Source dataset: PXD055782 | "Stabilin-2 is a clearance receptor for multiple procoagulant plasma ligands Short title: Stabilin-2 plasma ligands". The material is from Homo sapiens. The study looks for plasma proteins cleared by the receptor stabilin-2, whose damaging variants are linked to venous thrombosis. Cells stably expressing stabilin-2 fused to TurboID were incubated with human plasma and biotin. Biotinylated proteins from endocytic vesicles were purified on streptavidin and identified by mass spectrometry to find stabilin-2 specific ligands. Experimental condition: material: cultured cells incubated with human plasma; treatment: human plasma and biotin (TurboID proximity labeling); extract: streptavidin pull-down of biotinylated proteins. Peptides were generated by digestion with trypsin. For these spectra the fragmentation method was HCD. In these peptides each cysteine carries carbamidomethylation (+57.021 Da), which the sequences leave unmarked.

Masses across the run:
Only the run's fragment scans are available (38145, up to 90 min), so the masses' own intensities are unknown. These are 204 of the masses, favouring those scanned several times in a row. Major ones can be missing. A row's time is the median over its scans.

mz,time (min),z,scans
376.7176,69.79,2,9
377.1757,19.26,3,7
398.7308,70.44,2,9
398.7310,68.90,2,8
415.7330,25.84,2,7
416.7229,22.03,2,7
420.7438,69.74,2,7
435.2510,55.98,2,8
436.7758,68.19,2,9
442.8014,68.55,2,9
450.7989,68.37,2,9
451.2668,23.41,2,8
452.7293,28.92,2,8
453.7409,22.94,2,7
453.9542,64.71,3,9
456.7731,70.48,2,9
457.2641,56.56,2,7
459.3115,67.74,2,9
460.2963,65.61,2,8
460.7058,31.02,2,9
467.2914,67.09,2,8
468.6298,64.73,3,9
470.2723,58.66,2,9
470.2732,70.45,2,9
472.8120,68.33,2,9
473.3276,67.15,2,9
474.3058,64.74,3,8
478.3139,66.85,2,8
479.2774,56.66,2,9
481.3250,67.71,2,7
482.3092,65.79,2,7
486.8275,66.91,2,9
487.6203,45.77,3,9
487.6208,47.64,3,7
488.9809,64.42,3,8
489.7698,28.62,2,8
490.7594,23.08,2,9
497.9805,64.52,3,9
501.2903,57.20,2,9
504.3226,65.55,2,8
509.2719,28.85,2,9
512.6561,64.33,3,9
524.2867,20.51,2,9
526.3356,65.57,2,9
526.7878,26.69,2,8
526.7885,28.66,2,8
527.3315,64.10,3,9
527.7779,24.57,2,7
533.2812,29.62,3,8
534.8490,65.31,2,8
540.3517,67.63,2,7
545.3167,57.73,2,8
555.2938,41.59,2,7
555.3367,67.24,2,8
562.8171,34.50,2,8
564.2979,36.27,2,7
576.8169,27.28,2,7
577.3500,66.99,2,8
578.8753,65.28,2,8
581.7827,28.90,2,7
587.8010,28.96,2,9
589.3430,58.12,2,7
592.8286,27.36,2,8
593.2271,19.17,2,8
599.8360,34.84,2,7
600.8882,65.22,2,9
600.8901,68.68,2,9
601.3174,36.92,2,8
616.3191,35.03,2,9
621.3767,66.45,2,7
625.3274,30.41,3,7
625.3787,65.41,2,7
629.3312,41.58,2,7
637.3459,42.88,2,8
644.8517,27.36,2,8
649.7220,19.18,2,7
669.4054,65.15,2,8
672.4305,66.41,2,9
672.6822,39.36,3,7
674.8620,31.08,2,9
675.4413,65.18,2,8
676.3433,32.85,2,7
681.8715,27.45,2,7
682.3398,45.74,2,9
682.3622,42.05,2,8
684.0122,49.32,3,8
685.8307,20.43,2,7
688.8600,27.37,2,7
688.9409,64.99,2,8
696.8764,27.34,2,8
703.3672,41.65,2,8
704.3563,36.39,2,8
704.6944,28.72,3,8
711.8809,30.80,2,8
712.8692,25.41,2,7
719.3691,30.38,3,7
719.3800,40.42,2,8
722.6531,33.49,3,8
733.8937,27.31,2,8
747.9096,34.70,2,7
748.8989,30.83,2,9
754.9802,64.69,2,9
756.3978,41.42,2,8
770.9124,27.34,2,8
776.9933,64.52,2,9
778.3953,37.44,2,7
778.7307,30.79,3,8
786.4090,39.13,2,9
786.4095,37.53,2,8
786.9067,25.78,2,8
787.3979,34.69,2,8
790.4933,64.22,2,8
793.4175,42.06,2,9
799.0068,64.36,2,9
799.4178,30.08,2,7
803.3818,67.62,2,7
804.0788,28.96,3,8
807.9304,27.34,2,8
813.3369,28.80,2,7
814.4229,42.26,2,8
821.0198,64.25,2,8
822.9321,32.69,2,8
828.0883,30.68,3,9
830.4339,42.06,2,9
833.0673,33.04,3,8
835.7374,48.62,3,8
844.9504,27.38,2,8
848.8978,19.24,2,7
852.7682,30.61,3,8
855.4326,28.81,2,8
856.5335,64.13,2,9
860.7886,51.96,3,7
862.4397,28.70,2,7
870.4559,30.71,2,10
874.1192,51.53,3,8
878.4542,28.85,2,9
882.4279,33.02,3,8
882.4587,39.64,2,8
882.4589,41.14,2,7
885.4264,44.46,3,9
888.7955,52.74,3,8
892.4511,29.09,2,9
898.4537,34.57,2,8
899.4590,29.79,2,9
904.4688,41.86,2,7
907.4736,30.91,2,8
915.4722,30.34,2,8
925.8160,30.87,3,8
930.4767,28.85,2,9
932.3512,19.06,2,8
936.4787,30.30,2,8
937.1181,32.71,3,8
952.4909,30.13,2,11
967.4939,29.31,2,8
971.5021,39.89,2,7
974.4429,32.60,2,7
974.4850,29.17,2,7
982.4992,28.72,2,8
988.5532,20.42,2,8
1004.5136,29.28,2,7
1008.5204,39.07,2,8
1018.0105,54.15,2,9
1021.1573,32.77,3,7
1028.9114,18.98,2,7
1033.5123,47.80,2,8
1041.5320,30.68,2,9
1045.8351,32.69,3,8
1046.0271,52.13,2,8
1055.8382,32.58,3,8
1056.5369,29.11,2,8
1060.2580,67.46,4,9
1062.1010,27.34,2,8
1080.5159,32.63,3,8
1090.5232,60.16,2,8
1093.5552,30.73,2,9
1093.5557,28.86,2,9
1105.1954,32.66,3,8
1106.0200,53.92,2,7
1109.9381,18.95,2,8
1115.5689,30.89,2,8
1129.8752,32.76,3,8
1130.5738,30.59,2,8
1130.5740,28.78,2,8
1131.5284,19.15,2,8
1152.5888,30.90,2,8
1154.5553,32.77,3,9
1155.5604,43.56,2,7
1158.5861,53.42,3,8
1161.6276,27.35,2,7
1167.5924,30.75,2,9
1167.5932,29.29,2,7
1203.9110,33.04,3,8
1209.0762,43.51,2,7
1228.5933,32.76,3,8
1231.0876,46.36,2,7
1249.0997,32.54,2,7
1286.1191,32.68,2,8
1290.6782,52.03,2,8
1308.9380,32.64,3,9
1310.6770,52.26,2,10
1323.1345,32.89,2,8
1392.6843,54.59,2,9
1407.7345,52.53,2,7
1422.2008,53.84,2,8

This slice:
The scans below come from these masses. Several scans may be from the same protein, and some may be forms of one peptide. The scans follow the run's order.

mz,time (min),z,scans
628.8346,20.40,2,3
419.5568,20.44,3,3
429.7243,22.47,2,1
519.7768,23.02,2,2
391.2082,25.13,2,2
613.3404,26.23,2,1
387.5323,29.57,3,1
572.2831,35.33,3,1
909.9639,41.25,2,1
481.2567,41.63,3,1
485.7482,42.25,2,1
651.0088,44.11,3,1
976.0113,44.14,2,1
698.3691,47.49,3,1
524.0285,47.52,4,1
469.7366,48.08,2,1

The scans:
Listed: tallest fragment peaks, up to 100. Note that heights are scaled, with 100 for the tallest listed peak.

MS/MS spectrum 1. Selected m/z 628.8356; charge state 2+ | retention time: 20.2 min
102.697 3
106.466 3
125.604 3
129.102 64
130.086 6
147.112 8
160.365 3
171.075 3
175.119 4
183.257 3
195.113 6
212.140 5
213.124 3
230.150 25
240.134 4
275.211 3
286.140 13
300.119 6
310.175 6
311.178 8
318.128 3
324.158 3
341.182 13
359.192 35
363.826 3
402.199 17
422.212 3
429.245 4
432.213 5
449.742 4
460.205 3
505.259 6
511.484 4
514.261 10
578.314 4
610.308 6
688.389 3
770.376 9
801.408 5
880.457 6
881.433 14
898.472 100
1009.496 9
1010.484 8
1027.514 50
What each peak is: [(129.102, "y1-H2O"), (130.086, "y1-NH3"), (147.112, "y1"), (212.140, "b2-H2O"), (213.124, "b2-NH3"), (230.150, "b2"), (341.182, "b3-H2O"), (359.192, "b3"), (429.245, "y4"), (449.742, "y8++"), (505.259, "y9-H2O++"), (514.261, "y9++"), (578.314, "y10++"), (880.457, "y8-H2O"), (898.472, "y8"), (1009.496, "y9-H2O"), (1010.484, "y9-NH3"), (1027.514, "y9")]
Top candidate: TKEPSREGPQK
Confidence in the match: 99%

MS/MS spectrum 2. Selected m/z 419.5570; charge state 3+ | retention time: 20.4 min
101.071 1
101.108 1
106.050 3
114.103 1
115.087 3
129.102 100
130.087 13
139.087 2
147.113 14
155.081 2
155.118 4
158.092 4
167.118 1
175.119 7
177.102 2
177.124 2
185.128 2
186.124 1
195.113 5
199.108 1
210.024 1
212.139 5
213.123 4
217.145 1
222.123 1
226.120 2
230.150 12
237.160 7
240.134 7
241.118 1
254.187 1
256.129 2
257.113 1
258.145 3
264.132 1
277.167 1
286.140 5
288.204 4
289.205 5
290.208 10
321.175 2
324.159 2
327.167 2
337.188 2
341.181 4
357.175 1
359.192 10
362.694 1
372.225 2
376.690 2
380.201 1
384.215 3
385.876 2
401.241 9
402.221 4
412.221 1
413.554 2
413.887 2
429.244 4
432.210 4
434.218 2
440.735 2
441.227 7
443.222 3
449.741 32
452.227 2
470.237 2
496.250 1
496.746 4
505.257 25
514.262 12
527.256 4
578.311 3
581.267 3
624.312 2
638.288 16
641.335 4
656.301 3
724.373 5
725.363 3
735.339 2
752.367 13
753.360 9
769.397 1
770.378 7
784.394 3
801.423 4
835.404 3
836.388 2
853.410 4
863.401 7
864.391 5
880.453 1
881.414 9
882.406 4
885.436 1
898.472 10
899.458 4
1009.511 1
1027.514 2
The same neutral mass as scan 1, at another charge and at about the same time. Recurring here: scan 1's b3, y1, y4, y8, y8++, y9, y9++ and y10++.
What each peak is: [(101.071, "Imm-Q"), (101.108, "Imm-K"), (129.102, "y1-H2O"), (130.087, "y1-NH3"), (147.113, "y1"), (212.139, "b2-H2O"), (213.123, "b2-NH3"), (230.150, "b2"), (258.145, "y2-NH3"), (341.181, "b3-H2O"), (359.192, "b3"), (372.225, "y3"), (385.876, "y10+++"), (412.221, "y4-NH3"), (413.554, "precursor-H2O+++"), (413.887, "precursor-NH3+++"), (429.244, "y4"), (434.218, "b8-H2O++"), (440.735, "y8-H2O++"), (441.227, "y8-NH3++"), (443.222, "b8++"), (449.741, "y8++"), (470.237, "int. EPSR"), (505.257, "y9-H2O++"), (514.262, "y9++"), (527.256, "int. PSREG"), (578.311, "y10++"), (624.312, "int. PSREGP"), (784.394, "y7-NH3"), (801.423, "y7"), (880.453, "y8-H2O"), (885.436, "b8"), (898.472, "y8"), (1009.511, "y9-H2O"), (1027.514, "y9")]
Top candidate: TKEPSREGPQK
Confidence in the match: 99%

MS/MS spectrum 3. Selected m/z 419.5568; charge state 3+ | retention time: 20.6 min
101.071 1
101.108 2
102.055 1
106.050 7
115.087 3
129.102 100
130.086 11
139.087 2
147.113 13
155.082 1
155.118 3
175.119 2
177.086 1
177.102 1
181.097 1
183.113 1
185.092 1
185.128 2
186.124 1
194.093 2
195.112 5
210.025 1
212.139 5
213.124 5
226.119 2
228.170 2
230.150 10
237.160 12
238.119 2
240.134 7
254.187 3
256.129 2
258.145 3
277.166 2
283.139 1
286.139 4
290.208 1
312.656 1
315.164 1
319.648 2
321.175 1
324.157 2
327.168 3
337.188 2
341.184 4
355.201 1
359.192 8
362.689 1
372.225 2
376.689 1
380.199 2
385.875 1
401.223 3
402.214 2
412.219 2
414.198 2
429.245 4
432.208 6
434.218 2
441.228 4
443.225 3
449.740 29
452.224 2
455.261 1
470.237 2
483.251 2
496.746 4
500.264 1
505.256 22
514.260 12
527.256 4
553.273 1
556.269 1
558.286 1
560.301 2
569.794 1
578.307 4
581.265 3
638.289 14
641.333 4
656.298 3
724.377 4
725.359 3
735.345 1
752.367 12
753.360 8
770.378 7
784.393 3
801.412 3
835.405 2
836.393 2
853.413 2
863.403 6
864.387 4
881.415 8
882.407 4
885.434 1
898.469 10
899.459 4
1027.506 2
Same precursor as scan 2 and at about the same time. Shared peaks include that scan's y4, y7, y8, y8++, y9, y9++, y10++ and y10+++.
What each peak is: [(101.071, "Imm-Q"), (101.108, "Imm-K"), (102.055, "Imm-E"), (129.102, "y1-H2O"), (130.086, "y1-NH3"), (147.113, "y1"), (212.139, "b2-H2O"), (213.124, "b2-NH3"), (230.150, "b2"), (258.145, "y2-NH3"), (283.139, "int. GPQ"), (341.184, "b3-H2O"), (355.201, "y3-NH3"), (359.192, "b3"), (372.225, "y3"), (385.875, "y10+++"), (412.219, "y4-NH3"), (429.245, "y4"), (434.218, "b8-H2O++"), (441.228, "y8-NH3++"), (443.225, "b8++"), (449.740, "y8++"), (470.237, "int. EPSR"), (505.256, "y9-H2O++"), (514.260, "y9++"), (527.256, "int. PSREG"), (558.286, "y5"), (569.794, "y10-NH3++"), (578.307, "y10++"), (784.393, "y7-NH3"), (801.412, "y7"), (885.434, "b8"), (898.469, "y8"), (1027.506, "y9")]
Top candidate: TKEPSREGPQK
Confidence in the match: 99%

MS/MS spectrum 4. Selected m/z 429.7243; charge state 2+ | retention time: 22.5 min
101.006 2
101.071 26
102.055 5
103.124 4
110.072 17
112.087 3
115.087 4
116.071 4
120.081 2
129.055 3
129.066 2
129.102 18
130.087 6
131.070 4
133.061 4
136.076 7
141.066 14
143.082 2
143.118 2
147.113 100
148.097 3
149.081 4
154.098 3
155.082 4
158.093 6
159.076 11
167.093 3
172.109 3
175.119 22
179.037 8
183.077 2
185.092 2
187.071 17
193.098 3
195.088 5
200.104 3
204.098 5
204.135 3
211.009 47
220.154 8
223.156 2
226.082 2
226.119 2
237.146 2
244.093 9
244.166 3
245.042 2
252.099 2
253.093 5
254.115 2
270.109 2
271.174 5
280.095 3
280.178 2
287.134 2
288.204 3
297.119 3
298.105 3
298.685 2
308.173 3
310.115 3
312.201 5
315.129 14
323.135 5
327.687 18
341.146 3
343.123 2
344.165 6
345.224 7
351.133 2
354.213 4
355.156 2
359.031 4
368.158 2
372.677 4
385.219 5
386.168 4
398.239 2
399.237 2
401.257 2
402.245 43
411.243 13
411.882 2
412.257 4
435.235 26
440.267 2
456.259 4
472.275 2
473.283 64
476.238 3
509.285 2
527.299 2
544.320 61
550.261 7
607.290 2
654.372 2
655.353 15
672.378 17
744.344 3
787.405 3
What each peak is: [(101.071, "Imm-Q"), (112.087, "Imm-R-NH3"), (158.093, "y1-NH3"), (159.076, "a2"), (175.119, "y1"), (187.071, "b2"), (200.104, "int. AAG"), (237.146, "y5++"), (271.174, "y2-NH3"), (287.134, "a3"), (288.204, "y2"), (297.119, "b3-H2O"), (298.105, "b3-NH3"), (315.129, "b3"), (345.224, "y3"), (368.158, "b4-H2O"), (385.219, "y4-NH3"), (386.168, "b4"), (402.245, "y4"), (456.259, "y5-NH3"), (473.283, "y5"), (544.320, "y6"), (655.353, "y7-NH3"), (672.378, "y7"), (787.405, "y8")]
Top candidate: ADQAAGGLR
Confidence in the match: 99%
Apparently also in the isolation window: LGHDPYR (2+), giving b3 308.173, y3 435.235, y4 550.261, y6 744.344

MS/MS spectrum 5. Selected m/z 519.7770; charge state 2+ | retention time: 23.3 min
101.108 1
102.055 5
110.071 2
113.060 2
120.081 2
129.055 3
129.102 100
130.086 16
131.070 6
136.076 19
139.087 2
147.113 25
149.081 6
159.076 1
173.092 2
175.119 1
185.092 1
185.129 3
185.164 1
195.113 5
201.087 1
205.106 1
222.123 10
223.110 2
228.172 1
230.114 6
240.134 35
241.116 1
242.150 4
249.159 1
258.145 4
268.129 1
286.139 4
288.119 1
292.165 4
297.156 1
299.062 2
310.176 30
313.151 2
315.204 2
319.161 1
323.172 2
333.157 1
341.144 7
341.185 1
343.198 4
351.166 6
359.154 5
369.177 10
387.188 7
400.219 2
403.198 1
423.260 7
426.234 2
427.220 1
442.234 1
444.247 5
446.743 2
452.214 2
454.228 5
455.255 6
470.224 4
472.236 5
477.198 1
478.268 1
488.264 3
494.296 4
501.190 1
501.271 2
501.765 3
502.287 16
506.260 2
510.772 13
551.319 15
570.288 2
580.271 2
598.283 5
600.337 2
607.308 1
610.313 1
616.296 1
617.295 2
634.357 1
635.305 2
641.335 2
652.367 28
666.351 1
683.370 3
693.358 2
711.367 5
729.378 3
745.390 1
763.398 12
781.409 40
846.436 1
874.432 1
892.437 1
What each peak is: [(101.108, "Imm-K"), (102.055, "a1"), (129.102, "y1-H2O"), (130.086, "y1-NH3"), (136.076, "Imm-Y"), (147.113, "y1"), (159.076, "int. TG"), (185.129, "int. AL"), (230.114, "int. TGA"), (240.134, "b2-H2O"), (241.116, "b2-NH3"), (242.150, "int. GAL"), (258.145, "b2"), (288.119, "int. ETG"), (292.165, "y2-H2O"), (310.176, "y2"), (343.198, "int. TGAL"), (359.154, "int. ETGA"), (369.177, "b3-H2O"), (387.188, "b3"), (423.260, "y3"), (446.743, "y8-NH3++"), (455.255, "y8++"), (470.224, "b4-H2O"), (494.296, "y4"), (510.772, "precursor-H2O++"), (551.319, "y5"), (598.283, "b6-H2O"), (616.296, "b6"), (634.357, "y6-H2O"), (652.367, "y6"), (711.367, "b7-H2O"), (729.378, "b7"), (763.398, "y7-H2O"), (781.409, "y7"), (874.432, "b8-H2O"), (892.437, "b8")]
Top candidate: EKETGALYK
Confidence in the match: 99%

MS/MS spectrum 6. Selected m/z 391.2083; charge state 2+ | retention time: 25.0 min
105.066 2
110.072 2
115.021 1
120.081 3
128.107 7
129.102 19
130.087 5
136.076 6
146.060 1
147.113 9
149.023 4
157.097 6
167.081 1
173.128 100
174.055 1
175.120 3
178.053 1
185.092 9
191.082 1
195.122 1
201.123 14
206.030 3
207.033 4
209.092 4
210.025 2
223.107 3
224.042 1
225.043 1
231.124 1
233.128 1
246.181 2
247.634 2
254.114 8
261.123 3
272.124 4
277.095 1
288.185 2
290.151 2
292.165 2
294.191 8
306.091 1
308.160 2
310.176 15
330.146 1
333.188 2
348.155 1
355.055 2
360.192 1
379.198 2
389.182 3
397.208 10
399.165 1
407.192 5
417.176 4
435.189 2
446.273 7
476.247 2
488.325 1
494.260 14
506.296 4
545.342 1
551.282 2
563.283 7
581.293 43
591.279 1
What each peak is: [(129.102, "y1-H2O"), (130.087, "y1-NH3"), (136.076, "Imm-Y"), (147.113, "y1"), (157.097, "int. SP-CO"), (167.081, "int. SP-H2O"), (173.128, "a2"), (185.092, "int. SP"), (201.123, "b2"), (247.634, "y4++"), (254.114, "int. SPS-H2O"), (272.124, "int. SPS"), (292.165, "y2-H2O"), (310.176, "y2"), (330.146, "int. PSY-H2O"), (348.155, "int. PSY"), (379.198, "y3-H2O"), (397.208, "y3"), (435.189, "int. SPSY"), (476.247, "y4-H2O"), (494.260, "y4"), (563.283, "y5-H2O"), (581.293, "y5")]
Top candidate: SISPSYK
Confidence in the match: 99%

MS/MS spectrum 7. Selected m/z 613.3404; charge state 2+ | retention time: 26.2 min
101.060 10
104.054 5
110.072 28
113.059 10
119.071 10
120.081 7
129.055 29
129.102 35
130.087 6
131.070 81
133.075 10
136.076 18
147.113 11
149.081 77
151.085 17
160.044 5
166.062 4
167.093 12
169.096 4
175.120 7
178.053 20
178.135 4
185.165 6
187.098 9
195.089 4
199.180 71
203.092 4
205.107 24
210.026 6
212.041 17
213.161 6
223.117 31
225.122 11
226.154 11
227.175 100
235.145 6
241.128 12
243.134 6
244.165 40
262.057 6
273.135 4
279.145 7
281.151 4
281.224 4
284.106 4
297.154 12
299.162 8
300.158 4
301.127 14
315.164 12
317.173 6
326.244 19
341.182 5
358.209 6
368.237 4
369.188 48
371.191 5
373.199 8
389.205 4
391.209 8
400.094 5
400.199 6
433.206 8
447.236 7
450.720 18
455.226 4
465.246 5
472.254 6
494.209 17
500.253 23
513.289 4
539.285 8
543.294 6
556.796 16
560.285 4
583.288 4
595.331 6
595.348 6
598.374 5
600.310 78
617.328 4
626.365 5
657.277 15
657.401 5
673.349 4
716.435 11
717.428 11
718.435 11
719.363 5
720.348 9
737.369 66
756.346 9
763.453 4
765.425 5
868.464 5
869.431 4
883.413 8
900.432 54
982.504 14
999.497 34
What each peak is: [(110.072, "Imm-H"), (129.102, "y1-H2O"), (130.087, "y1-NH3"), (136.076, "Imm-Y"), (147.113, "y1"), (167.093, "int. HG-CO"), (185.165, "int. LV-CO"), (195.089, "int. HG"), (199.180, "a2"), (213.161, "int. LV"), (226.154, "y2-H2O"), (227.175, "b2"), (244.165, "y2"), (273.135, "int. YH-CO"), (301.127, "int. YH"), (326.244, "b3"), (341.182, "y3-NH3"), (358.209, "y3"), (369.188, "y7++"), (400.199, "int. VYH"), (450.720, "y8++"), (455.226, "y4-NH3"), (472.254, "y4"), (500.253, "y9++"), (543.294, "y5"), (556.796, "y10++"), (583.288, "y6-NH3"), (598.374, "a5"), (600.310, "y6"), (626.365, "b5"), (720.348, "y7-NH3"), (737.369, "y7"), (868.464, "b8"), (883.413, "y8-NH3"), (900.432, "y8"), (982.504, "b9"), (999.497, "y9")]
Top candidate: ILVYHGANNPK
Confidence in the match: 99%

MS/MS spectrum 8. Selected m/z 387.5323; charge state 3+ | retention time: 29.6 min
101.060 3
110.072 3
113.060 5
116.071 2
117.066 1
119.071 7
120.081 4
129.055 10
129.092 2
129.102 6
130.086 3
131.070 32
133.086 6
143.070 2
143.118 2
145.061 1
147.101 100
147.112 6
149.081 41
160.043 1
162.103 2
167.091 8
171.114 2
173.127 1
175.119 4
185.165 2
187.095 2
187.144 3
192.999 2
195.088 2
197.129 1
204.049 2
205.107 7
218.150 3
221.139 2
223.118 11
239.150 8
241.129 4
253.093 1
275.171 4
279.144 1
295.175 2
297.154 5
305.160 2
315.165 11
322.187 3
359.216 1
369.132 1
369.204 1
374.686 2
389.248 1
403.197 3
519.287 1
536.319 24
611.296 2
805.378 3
What each peak is: no assignments
Top candidate: no confident match

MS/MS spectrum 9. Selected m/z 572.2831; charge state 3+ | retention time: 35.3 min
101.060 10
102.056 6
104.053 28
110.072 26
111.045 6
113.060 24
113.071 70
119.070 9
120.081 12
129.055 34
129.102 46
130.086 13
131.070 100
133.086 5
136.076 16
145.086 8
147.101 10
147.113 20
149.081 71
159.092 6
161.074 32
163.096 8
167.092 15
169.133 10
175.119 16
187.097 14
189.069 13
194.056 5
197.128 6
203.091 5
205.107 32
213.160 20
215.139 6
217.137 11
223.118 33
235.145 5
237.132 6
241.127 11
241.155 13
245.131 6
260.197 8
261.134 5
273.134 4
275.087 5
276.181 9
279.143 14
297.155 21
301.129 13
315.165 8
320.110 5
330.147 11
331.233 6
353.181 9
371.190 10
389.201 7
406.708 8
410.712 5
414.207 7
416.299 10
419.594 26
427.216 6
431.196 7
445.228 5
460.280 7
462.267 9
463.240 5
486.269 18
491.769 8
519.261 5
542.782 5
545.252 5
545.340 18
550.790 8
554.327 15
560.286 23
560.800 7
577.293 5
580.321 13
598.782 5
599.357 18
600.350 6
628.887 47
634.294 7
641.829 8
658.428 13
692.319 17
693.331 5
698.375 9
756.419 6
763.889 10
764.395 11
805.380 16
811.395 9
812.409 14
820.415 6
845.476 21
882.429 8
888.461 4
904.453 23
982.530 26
What each peak is: [(102.056, "Imm-E"), (104.053, "Imm-M"), (110.072, "Imm-H"), (129.102, "y1-H2O"), (130.086, "y1-NH3"), (136.076, "Imm-Y"), (147.113, "y1"), (161.074, "a2"), (189.069, "b2"), (260.197, "y2"), (320.110, "b3"), (331.233, "y3"), (460.280, "y4"), (491.769, "y9++"), (641.829, "y11++"), (698.375, "y12++"), (763.889, "y13++"), (764.395, "y13++ 13C"), (820.415, "y14-H2O++"), (845.476, "y8"), (982.530, "y9")]
Top candidate: GMMLYHHGSLQEALK
Confidence in the match: 99%

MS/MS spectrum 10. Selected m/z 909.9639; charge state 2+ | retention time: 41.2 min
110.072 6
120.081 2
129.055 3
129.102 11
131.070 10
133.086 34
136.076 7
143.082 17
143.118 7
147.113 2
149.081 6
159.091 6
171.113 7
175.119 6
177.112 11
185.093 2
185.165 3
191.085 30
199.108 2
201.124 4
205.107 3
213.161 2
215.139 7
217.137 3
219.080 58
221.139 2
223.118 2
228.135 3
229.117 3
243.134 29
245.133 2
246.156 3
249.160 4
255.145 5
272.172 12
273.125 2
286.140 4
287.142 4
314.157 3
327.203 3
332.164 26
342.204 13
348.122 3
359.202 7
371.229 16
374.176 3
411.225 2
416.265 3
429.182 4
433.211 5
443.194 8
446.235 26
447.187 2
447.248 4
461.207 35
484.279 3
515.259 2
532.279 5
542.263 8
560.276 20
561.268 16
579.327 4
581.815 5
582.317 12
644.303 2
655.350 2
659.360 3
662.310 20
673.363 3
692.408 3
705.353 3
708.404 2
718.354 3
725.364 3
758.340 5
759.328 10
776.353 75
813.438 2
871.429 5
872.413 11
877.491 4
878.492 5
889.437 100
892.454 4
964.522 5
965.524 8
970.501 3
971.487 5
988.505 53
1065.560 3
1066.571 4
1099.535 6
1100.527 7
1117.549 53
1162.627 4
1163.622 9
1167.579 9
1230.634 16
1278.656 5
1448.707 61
What each peak is: [(175.119, "y1"), (185.093, "int. SP"), (185.165, "int. VL-CO"), (191.085, "int. SM-CO"), (201.124, "int. EV-CO"), (213.161, "int. VL"), (215.139, "b2"), (217.137, "int. MI-CO"), (219.080, "int. SM"), (228.135, "int. LN"), (229.117, "int. EV"), (243.134, "int. IE"), (245.133, "int. MI"), (255.145, "y2-NH3"), (272.172, "y2"), (327.203, "int. VLN"), (332.164, "int. SMI"), (342.204, "int. IEV"), (359.202, "y3"), (374.176, "int. MIE"), (446.235, "y4"), (461.207, "int. SMIE"), (561.268, "y5"), (579.327, "b10++"), (644.303, "y6-H2O"), (662.310, "y6"), (758.340, "y7-H2O"), (759.328, "y7-NH3"), (776.353, "y7"), (871.429, "y8-H2O"), (872.413, "y8-NH3"), (889.437, "y8"), (970.501, "y9-H2O"), (971.487, "y9-NH3"), (988.505, "y9"), (1099.535, "y10-H2O"), (1100.527, "y10-NH3"), (1117.549, "y10"), (1230.634, "y11"), (1448.707, "y13")]
Top candidate: TLRSMIEVLNTDSSPR
Confidence in the match: 90%

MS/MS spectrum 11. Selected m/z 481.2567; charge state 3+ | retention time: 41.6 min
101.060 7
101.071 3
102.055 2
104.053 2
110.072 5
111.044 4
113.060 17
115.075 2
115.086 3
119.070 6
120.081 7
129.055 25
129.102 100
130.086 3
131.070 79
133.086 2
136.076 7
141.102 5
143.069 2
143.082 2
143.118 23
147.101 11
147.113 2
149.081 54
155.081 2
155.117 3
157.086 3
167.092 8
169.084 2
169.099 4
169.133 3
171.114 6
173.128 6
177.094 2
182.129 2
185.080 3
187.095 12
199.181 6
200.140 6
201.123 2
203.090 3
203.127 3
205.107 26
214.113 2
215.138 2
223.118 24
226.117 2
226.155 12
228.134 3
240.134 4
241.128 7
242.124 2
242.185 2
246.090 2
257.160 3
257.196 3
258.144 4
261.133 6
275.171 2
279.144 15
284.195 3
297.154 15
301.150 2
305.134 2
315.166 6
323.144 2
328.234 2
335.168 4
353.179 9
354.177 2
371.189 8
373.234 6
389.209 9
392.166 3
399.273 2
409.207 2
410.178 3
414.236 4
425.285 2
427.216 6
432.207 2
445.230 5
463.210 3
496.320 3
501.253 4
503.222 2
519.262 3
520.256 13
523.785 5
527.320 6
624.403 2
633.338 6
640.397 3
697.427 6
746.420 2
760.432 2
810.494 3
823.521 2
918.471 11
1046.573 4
What each peak is: no assignments
Top candidate: no confident match
A peptide near this m/z would explain some peaks: GLILKGDILMNQK (3+), giving y1 147.113, b2 171.114, y2 275.171, b3 284.195, y4 520.256, y5 633.338, b7 697.427, y6 746.420, y8 918.471, y9 1046.573

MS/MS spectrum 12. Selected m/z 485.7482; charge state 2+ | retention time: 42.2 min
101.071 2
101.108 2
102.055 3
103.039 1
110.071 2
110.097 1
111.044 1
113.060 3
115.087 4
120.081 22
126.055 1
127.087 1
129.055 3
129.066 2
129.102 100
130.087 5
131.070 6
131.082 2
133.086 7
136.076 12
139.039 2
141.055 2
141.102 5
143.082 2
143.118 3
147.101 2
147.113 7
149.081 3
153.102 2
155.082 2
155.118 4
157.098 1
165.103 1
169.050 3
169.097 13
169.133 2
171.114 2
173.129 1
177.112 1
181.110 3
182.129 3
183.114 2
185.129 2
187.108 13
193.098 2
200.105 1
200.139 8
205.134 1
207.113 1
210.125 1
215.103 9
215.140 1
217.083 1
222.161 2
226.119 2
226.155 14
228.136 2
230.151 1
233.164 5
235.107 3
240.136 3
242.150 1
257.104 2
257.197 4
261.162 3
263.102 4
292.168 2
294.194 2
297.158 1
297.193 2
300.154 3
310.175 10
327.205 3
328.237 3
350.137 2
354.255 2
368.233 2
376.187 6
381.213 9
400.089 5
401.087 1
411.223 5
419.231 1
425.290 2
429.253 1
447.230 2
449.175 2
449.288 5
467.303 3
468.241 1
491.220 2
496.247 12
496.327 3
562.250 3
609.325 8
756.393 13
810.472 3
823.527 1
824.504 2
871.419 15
What each peak is: [(101.108, "Imm-K"), (120.081, "Imm-F"), (129.102, "y1-H2O"), (130.087, "y1-NH3"), (136.076, "Imm-Y"), (147.113, "y1"), (187.108, "a2"), (215.103, "b2"), (292.168, "y2-H2O"), (300.154, "int. IDA"), (310.175, "y2"), (350.137, "int. DAY"), (376.187, "int. DFI"), (381.213, "y3"), (609.325, "y5"), (756.393, "y6"), (871.419, "y7")]
Top candidate: VDFIDAYK
Confidence in the match: 99%

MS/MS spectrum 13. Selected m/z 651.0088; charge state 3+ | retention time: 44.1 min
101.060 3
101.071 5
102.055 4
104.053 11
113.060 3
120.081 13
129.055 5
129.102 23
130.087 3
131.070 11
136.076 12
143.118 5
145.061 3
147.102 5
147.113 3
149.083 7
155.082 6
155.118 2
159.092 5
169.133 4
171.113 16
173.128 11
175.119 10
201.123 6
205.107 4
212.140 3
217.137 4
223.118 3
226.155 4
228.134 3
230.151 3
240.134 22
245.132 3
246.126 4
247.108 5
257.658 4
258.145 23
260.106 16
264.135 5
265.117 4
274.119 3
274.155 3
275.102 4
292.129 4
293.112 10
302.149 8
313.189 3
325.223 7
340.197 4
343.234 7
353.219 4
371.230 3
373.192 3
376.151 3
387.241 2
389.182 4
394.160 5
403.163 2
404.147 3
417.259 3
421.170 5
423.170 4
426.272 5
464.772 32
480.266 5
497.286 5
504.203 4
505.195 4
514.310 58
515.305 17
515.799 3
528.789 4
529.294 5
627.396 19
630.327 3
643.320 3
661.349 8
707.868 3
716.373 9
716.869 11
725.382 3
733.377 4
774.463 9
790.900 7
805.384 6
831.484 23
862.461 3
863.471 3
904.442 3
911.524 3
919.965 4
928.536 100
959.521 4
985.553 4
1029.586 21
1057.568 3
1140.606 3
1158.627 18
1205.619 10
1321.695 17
What each peak is: [(101.071, "Imm-Q"), (102.055, "Imm-E"), (104.053, "Imm-M"), (120.081, "Imm-F"), (136.076, "Imm-Y"), (143.118, "a2"), (145.061, "int. GS"), (155.082, "int. PG"), (171.113, "b2"), (173.128, "int. SL-CO"), (175.119, "y1"), (201.123, "int. SL"), (217.137, "int. LM-CO"), (230.151, "a3"), (240.134, "b3-H2O"), (245.132, "int. LM"), (257.658, "y4++"), (258.145, "b3"), (260.106, "int. MQ"), (264.135, "int. QY-CO"), (265.117, "int. YE-CO"), (275.102, "int. YE-H2O"), (292.129, "int. QY"), (293.112, "int. YE"), (302.149, "int. PGF"), (340.197, "int. PNK"), (343.234, "a4"), (353.219, "b4-H2O"), (371.230, "b4"), (373.192, "int. LMQ"), (376.151, "int. YET-H2O"), (389.182, "int. GSLM"), (394.160, "int. YET"), (403.163, "int. QYE-H2O"), (417.259, "y3"), (421.170, "int. QYE"), (423.170, "int. MQY"), (464.772, "y8++"), (497.286, "y4-NH3"), (514.310, "y4"), (627.396, "y5"), (630.327, "b6"), (661.349, "y11++"), (716.373, "y12-H2O++"), (716.869, "y12-NH3++"), (725.382, "y12++"), (774.463, "y6"), (790.900, "y13++"), (831.484, "y7"), (928.536, "y8"), (1029.586, "y9"), (1140.606, "y10-H2O"), (1158.627, "y10"), (1321.695, "y11")]
Top candidate: LGSLMQYETPGFLPNKR
Confidence in the match: 99%

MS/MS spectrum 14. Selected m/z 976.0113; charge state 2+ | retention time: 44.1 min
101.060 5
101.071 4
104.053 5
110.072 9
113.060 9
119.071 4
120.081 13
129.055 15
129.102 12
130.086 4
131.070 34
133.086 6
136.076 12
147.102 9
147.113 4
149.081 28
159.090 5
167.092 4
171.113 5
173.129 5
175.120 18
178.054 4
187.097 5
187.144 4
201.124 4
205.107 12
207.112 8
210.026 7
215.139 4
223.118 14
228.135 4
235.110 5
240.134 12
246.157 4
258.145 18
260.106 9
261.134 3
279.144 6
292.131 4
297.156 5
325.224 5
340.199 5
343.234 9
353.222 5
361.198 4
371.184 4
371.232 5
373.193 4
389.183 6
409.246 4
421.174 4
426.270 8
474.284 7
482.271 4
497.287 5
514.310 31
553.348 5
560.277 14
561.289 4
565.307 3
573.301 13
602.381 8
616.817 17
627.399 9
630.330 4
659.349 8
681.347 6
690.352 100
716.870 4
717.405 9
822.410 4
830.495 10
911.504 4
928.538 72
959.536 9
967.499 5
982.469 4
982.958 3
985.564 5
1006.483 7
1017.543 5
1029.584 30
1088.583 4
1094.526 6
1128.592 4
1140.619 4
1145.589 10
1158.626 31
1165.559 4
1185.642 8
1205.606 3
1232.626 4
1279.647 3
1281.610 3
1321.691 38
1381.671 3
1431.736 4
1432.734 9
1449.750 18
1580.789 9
Same neutral mass as scan 13, at another charge and at about the same time. The peaks in common include scan 13's b6, y1, y4, y5, y8, y9, y10 and y11.
What each peak is: [(101.071, "Imm-Q"), (104.053, "Imm-M"), (120.081, "Imm-F"), (136.076, "Imm-Y"), (171.113, "b2"), (175.120, "y1"), (240.134, "b3-H2O"), (258.145, "b3"), (340.199, "int. PNK"), (343.234, "a4"), (353.222, "b4-H2O"), (371.232, "b4"), (373.193, "int. LMQ"), (389.183, "int. GSLM"), (421.174, "int. QYE"), (497.287, "y4-NH3"), (514.310, "y4"), (627.399, "y5"), (630.330, "b6"), (716.870, "y12-NH3++"), (911.504, "y8-NH3"), (928.538, "y8"), (967.499, "precursor-NH3++"), (1029.584, "y9"), (1140.619, "y10-H2O"), (1158.626, "y10"), (1321.691, "y11"), (1431.736, "y12-H2O"), (1432.734, "y12-NH3"), (1449.750, "y12"), (1580.789, "y13")]
Top candidate: LGSLMQYETPGFLPNKR
Confidence in the match: 99%

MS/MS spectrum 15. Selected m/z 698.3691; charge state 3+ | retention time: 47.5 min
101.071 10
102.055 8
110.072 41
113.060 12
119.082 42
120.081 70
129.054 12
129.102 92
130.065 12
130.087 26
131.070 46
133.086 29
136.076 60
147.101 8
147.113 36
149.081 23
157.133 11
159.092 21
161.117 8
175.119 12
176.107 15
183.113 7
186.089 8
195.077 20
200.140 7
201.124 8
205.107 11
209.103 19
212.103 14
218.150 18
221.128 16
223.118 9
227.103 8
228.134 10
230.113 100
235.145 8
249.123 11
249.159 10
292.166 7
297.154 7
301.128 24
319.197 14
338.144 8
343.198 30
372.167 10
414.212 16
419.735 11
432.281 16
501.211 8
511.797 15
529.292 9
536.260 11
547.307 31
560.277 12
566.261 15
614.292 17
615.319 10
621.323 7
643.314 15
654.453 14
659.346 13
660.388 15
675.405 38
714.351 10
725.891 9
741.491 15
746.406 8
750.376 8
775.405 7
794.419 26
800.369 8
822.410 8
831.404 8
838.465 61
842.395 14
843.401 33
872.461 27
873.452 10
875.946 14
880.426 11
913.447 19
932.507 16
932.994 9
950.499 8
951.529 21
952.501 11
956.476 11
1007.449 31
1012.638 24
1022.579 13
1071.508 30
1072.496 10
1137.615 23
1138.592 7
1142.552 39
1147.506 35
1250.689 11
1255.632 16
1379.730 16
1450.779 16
What each peak is: [(101.071, "Imm-Q"), (102.055, "Imm-E"), (110.072, "Imm-H"), (129.102, "y1-H2O"), (130.087, "y1-NH3"), (136.076, "Imm-Y"), (147.113, "y1"), (200.140, "y2-H2O"), (201.124, "y2-NH3"), (209.103, "int. HA"), (212.103, "b2-H2O"), (218.150, "y2"), (230.113, "b2"), (292.166, "int. YK"), (301.128, "int. YH"), (319.197, "y3"), (338.144, "int. HAE"), (343.198, "b3"), (372.167, "int. YHA"), (414.212, "int. LYH"), (419.735, "y7++"), (432.281, "y4"), (501.211, "int. YHAE"), (511.797, "y9++"), (529.292, "y5-H2O"), (536.260, "b9++"), (547.307, "y5"), (615.319, "a5"), (643.314, "b5"), (675.405, "y6"), (714.351, "b6"), (725.891, "y13++"), (794.419, "y14++"), (822.410, "b14-H2O++"), (831.404, "b14++"), (838.465, "y7"), (843.401, "b7"), (875.946, "y15++"), (932.507, "y16++"), (956.476, "b8"), (1022.579, "y9"), (1071.508, "b9"), (1137.615, "y10"), (1142.552, "b10"), (1250.689, "y11"), (1255.632, "b11"), (1379.730, "y12"), (1450.779, "y13")]
Top candidate: TQLYHAEIDALYKDLTAK
Confidence in the match: 99%

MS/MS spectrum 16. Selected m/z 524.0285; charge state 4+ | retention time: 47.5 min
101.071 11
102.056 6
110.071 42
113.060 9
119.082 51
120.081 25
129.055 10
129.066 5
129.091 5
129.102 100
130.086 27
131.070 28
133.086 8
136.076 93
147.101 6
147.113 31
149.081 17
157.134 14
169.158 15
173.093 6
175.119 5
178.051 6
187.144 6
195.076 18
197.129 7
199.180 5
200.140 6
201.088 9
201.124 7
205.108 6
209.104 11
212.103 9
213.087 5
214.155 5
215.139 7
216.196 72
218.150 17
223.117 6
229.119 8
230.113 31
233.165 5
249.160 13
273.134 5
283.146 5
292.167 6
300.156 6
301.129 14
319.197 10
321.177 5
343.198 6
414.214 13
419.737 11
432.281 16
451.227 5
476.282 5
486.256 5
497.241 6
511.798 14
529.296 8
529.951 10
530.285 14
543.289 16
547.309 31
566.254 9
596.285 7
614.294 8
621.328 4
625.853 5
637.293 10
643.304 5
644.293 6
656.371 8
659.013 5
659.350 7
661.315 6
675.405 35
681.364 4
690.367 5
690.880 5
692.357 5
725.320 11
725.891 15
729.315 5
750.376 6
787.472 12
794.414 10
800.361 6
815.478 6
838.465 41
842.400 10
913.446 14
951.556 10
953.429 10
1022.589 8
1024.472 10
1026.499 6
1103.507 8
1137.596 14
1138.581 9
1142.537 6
Same neutral mass as scan 15, at another charge and at about the same time. Shared peaks include that scan's y5, y6, y7, y7++, y9, y9++, y13++ and y14++.
What each peak is: [(101.071, "Imm-Q"), (102.056, "Imm-E"), (110.071, "Imm-H"), (129.102, "y1-H2O"), (130.086, "y1-NH3"), (136.076, "Imm-Y"), (147.113, "y1"), (173.093, "int. TA"), (187.144, "int. LT-CO"), (197.129, "int. LT-H2O"), (200.140, "y2-H2O"), (201.088, "int. AE"), (201.124, "y2-NH3"), (209.104, "int. HA"), (212.103, "b2-H2O"), (213.087, "b2-NH3"), (215.139, "int. LT"), (218.150, "y2"), (229.119, "int. ID"), (230.113, "b2"), (273.134, "int. YH-CO"), (292.167, "int. YK"), (300.156, "int. IDA"), (301.129, "int. YH"), (319.197, "y3"), (343.198, "b3"), (414.214, "int. LYH"), (419.737, "y7++"), (432.281, "y4"), (451.227, "int. HAEI"), (476.282, "y8++"), (511.798, "y9++"), (529.296, "y5-H2O"), (529.951, "y14+++"), (530.285, "y5-NH3"), (547.309, "y5"), (625.853, "y11++"), (675.405, "y6"), (681.364, "y12-H2O++"), (690.367, "y12++"), (725.891, "y13++"), (794.414, "y14++"), (838.465, "y7"), (951.556, "y8"), (1022.589, "y9"), (1142.537, "b10")]
Top candidate: TQLYHAEIDALYKDLTAK
Confidence in the match: 99%

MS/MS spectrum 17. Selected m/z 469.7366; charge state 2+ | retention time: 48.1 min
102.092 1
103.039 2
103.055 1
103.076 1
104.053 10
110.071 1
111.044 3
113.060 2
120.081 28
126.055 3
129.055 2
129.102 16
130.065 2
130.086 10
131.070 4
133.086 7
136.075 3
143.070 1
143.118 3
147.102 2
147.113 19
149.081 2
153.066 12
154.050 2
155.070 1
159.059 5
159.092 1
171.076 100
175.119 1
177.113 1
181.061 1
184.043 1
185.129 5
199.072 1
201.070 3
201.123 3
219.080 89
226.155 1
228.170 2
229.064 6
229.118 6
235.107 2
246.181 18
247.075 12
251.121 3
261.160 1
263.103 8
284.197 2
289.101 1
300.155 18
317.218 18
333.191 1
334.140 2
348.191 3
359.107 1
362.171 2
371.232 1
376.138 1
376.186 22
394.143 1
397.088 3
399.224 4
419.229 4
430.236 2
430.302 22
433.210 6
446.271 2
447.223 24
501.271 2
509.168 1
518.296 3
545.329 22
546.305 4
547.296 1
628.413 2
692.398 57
What each peak is: [(104.053, "Imm-M"), (120.081, "Imm-F"), (129.102, "y1-H2O"), (130.086, "y1-NH3"), (147.113, "y1"), (185.129, "int. IA"), (201.123, "int. DI-CO"), (219.080, "a2"), (228.170, "y2-H2O"), (229.064, "b2-H2O"), (229.118, "int. DI"), (235.107, "int. FD-CO"), (246.181, "y2"), (247.075, "b2"), (263.103, "int. FD"), (284.197, "int. IAV"), (300.155, "int. DIA"), (317.218, "y3"), (376.186, "int. FDI"), (394.143, "b3"), (399.224, "int. DIAV"), (430.302, "y4"), (447.223, "int. FDIA"), (509.168, "b4"), (545.329, "y5"), (692.398, "y6")]
Top candidate: DMFDIAVK
Confidence in the match: 99%

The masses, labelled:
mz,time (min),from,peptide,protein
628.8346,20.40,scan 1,TKEPSREGPQK,UGGT1
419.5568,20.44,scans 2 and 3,TKEPSREGPQK,UGGT1
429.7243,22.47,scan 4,ADQAAGGLR,COL2A1
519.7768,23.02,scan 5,EKETGALYK,UGGT1
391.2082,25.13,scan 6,SISPSYK,TTC13
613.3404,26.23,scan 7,ILVYHGANNPK,TTC13
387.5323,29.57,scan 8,unassigned,-
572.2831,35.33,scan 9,GMMLYHHGSLQEALK,TTC13
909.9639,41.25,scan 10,TLRSMIEVLNTDSSPR,TTC13
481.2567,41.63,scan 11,unassigned,-
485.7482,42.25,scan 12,VDFIDAYK,TTC13
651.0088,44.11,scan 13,LGSLMQYETPGFLPNKR,TTC13
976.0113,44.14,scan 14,LGSLMQYETPGFLPNKR,TTC13
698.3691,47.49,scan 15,TQLYHAEIDALYKDLTAK,TTC13
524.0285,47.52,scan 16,TQLYHAEIDALYKDLTAK,TTC13
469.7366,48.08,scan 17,DMFDIAVK,TTC13

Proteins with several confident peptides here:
- Scans 1, 2, 3 and 5: 2 peptides of UDP-glucose:glycoprotein glucosyltransferase 1 (UGGT1, Q9NYU2). These scans cover residues 1530-1538 and 1541-1551 of its 1555 residues.
- Scans 6, 7, 9, 10, 12, 13, 14, 15, 16 and 17: 8 peptides of Tetratricopeptide repeat protein 13 (TTC13, Q8NBP0). These scans cover residues 314-321, 358-372, 510-526, 564-571, 628-638, 715-732, 823-829 and 840-855 of its 860 residues.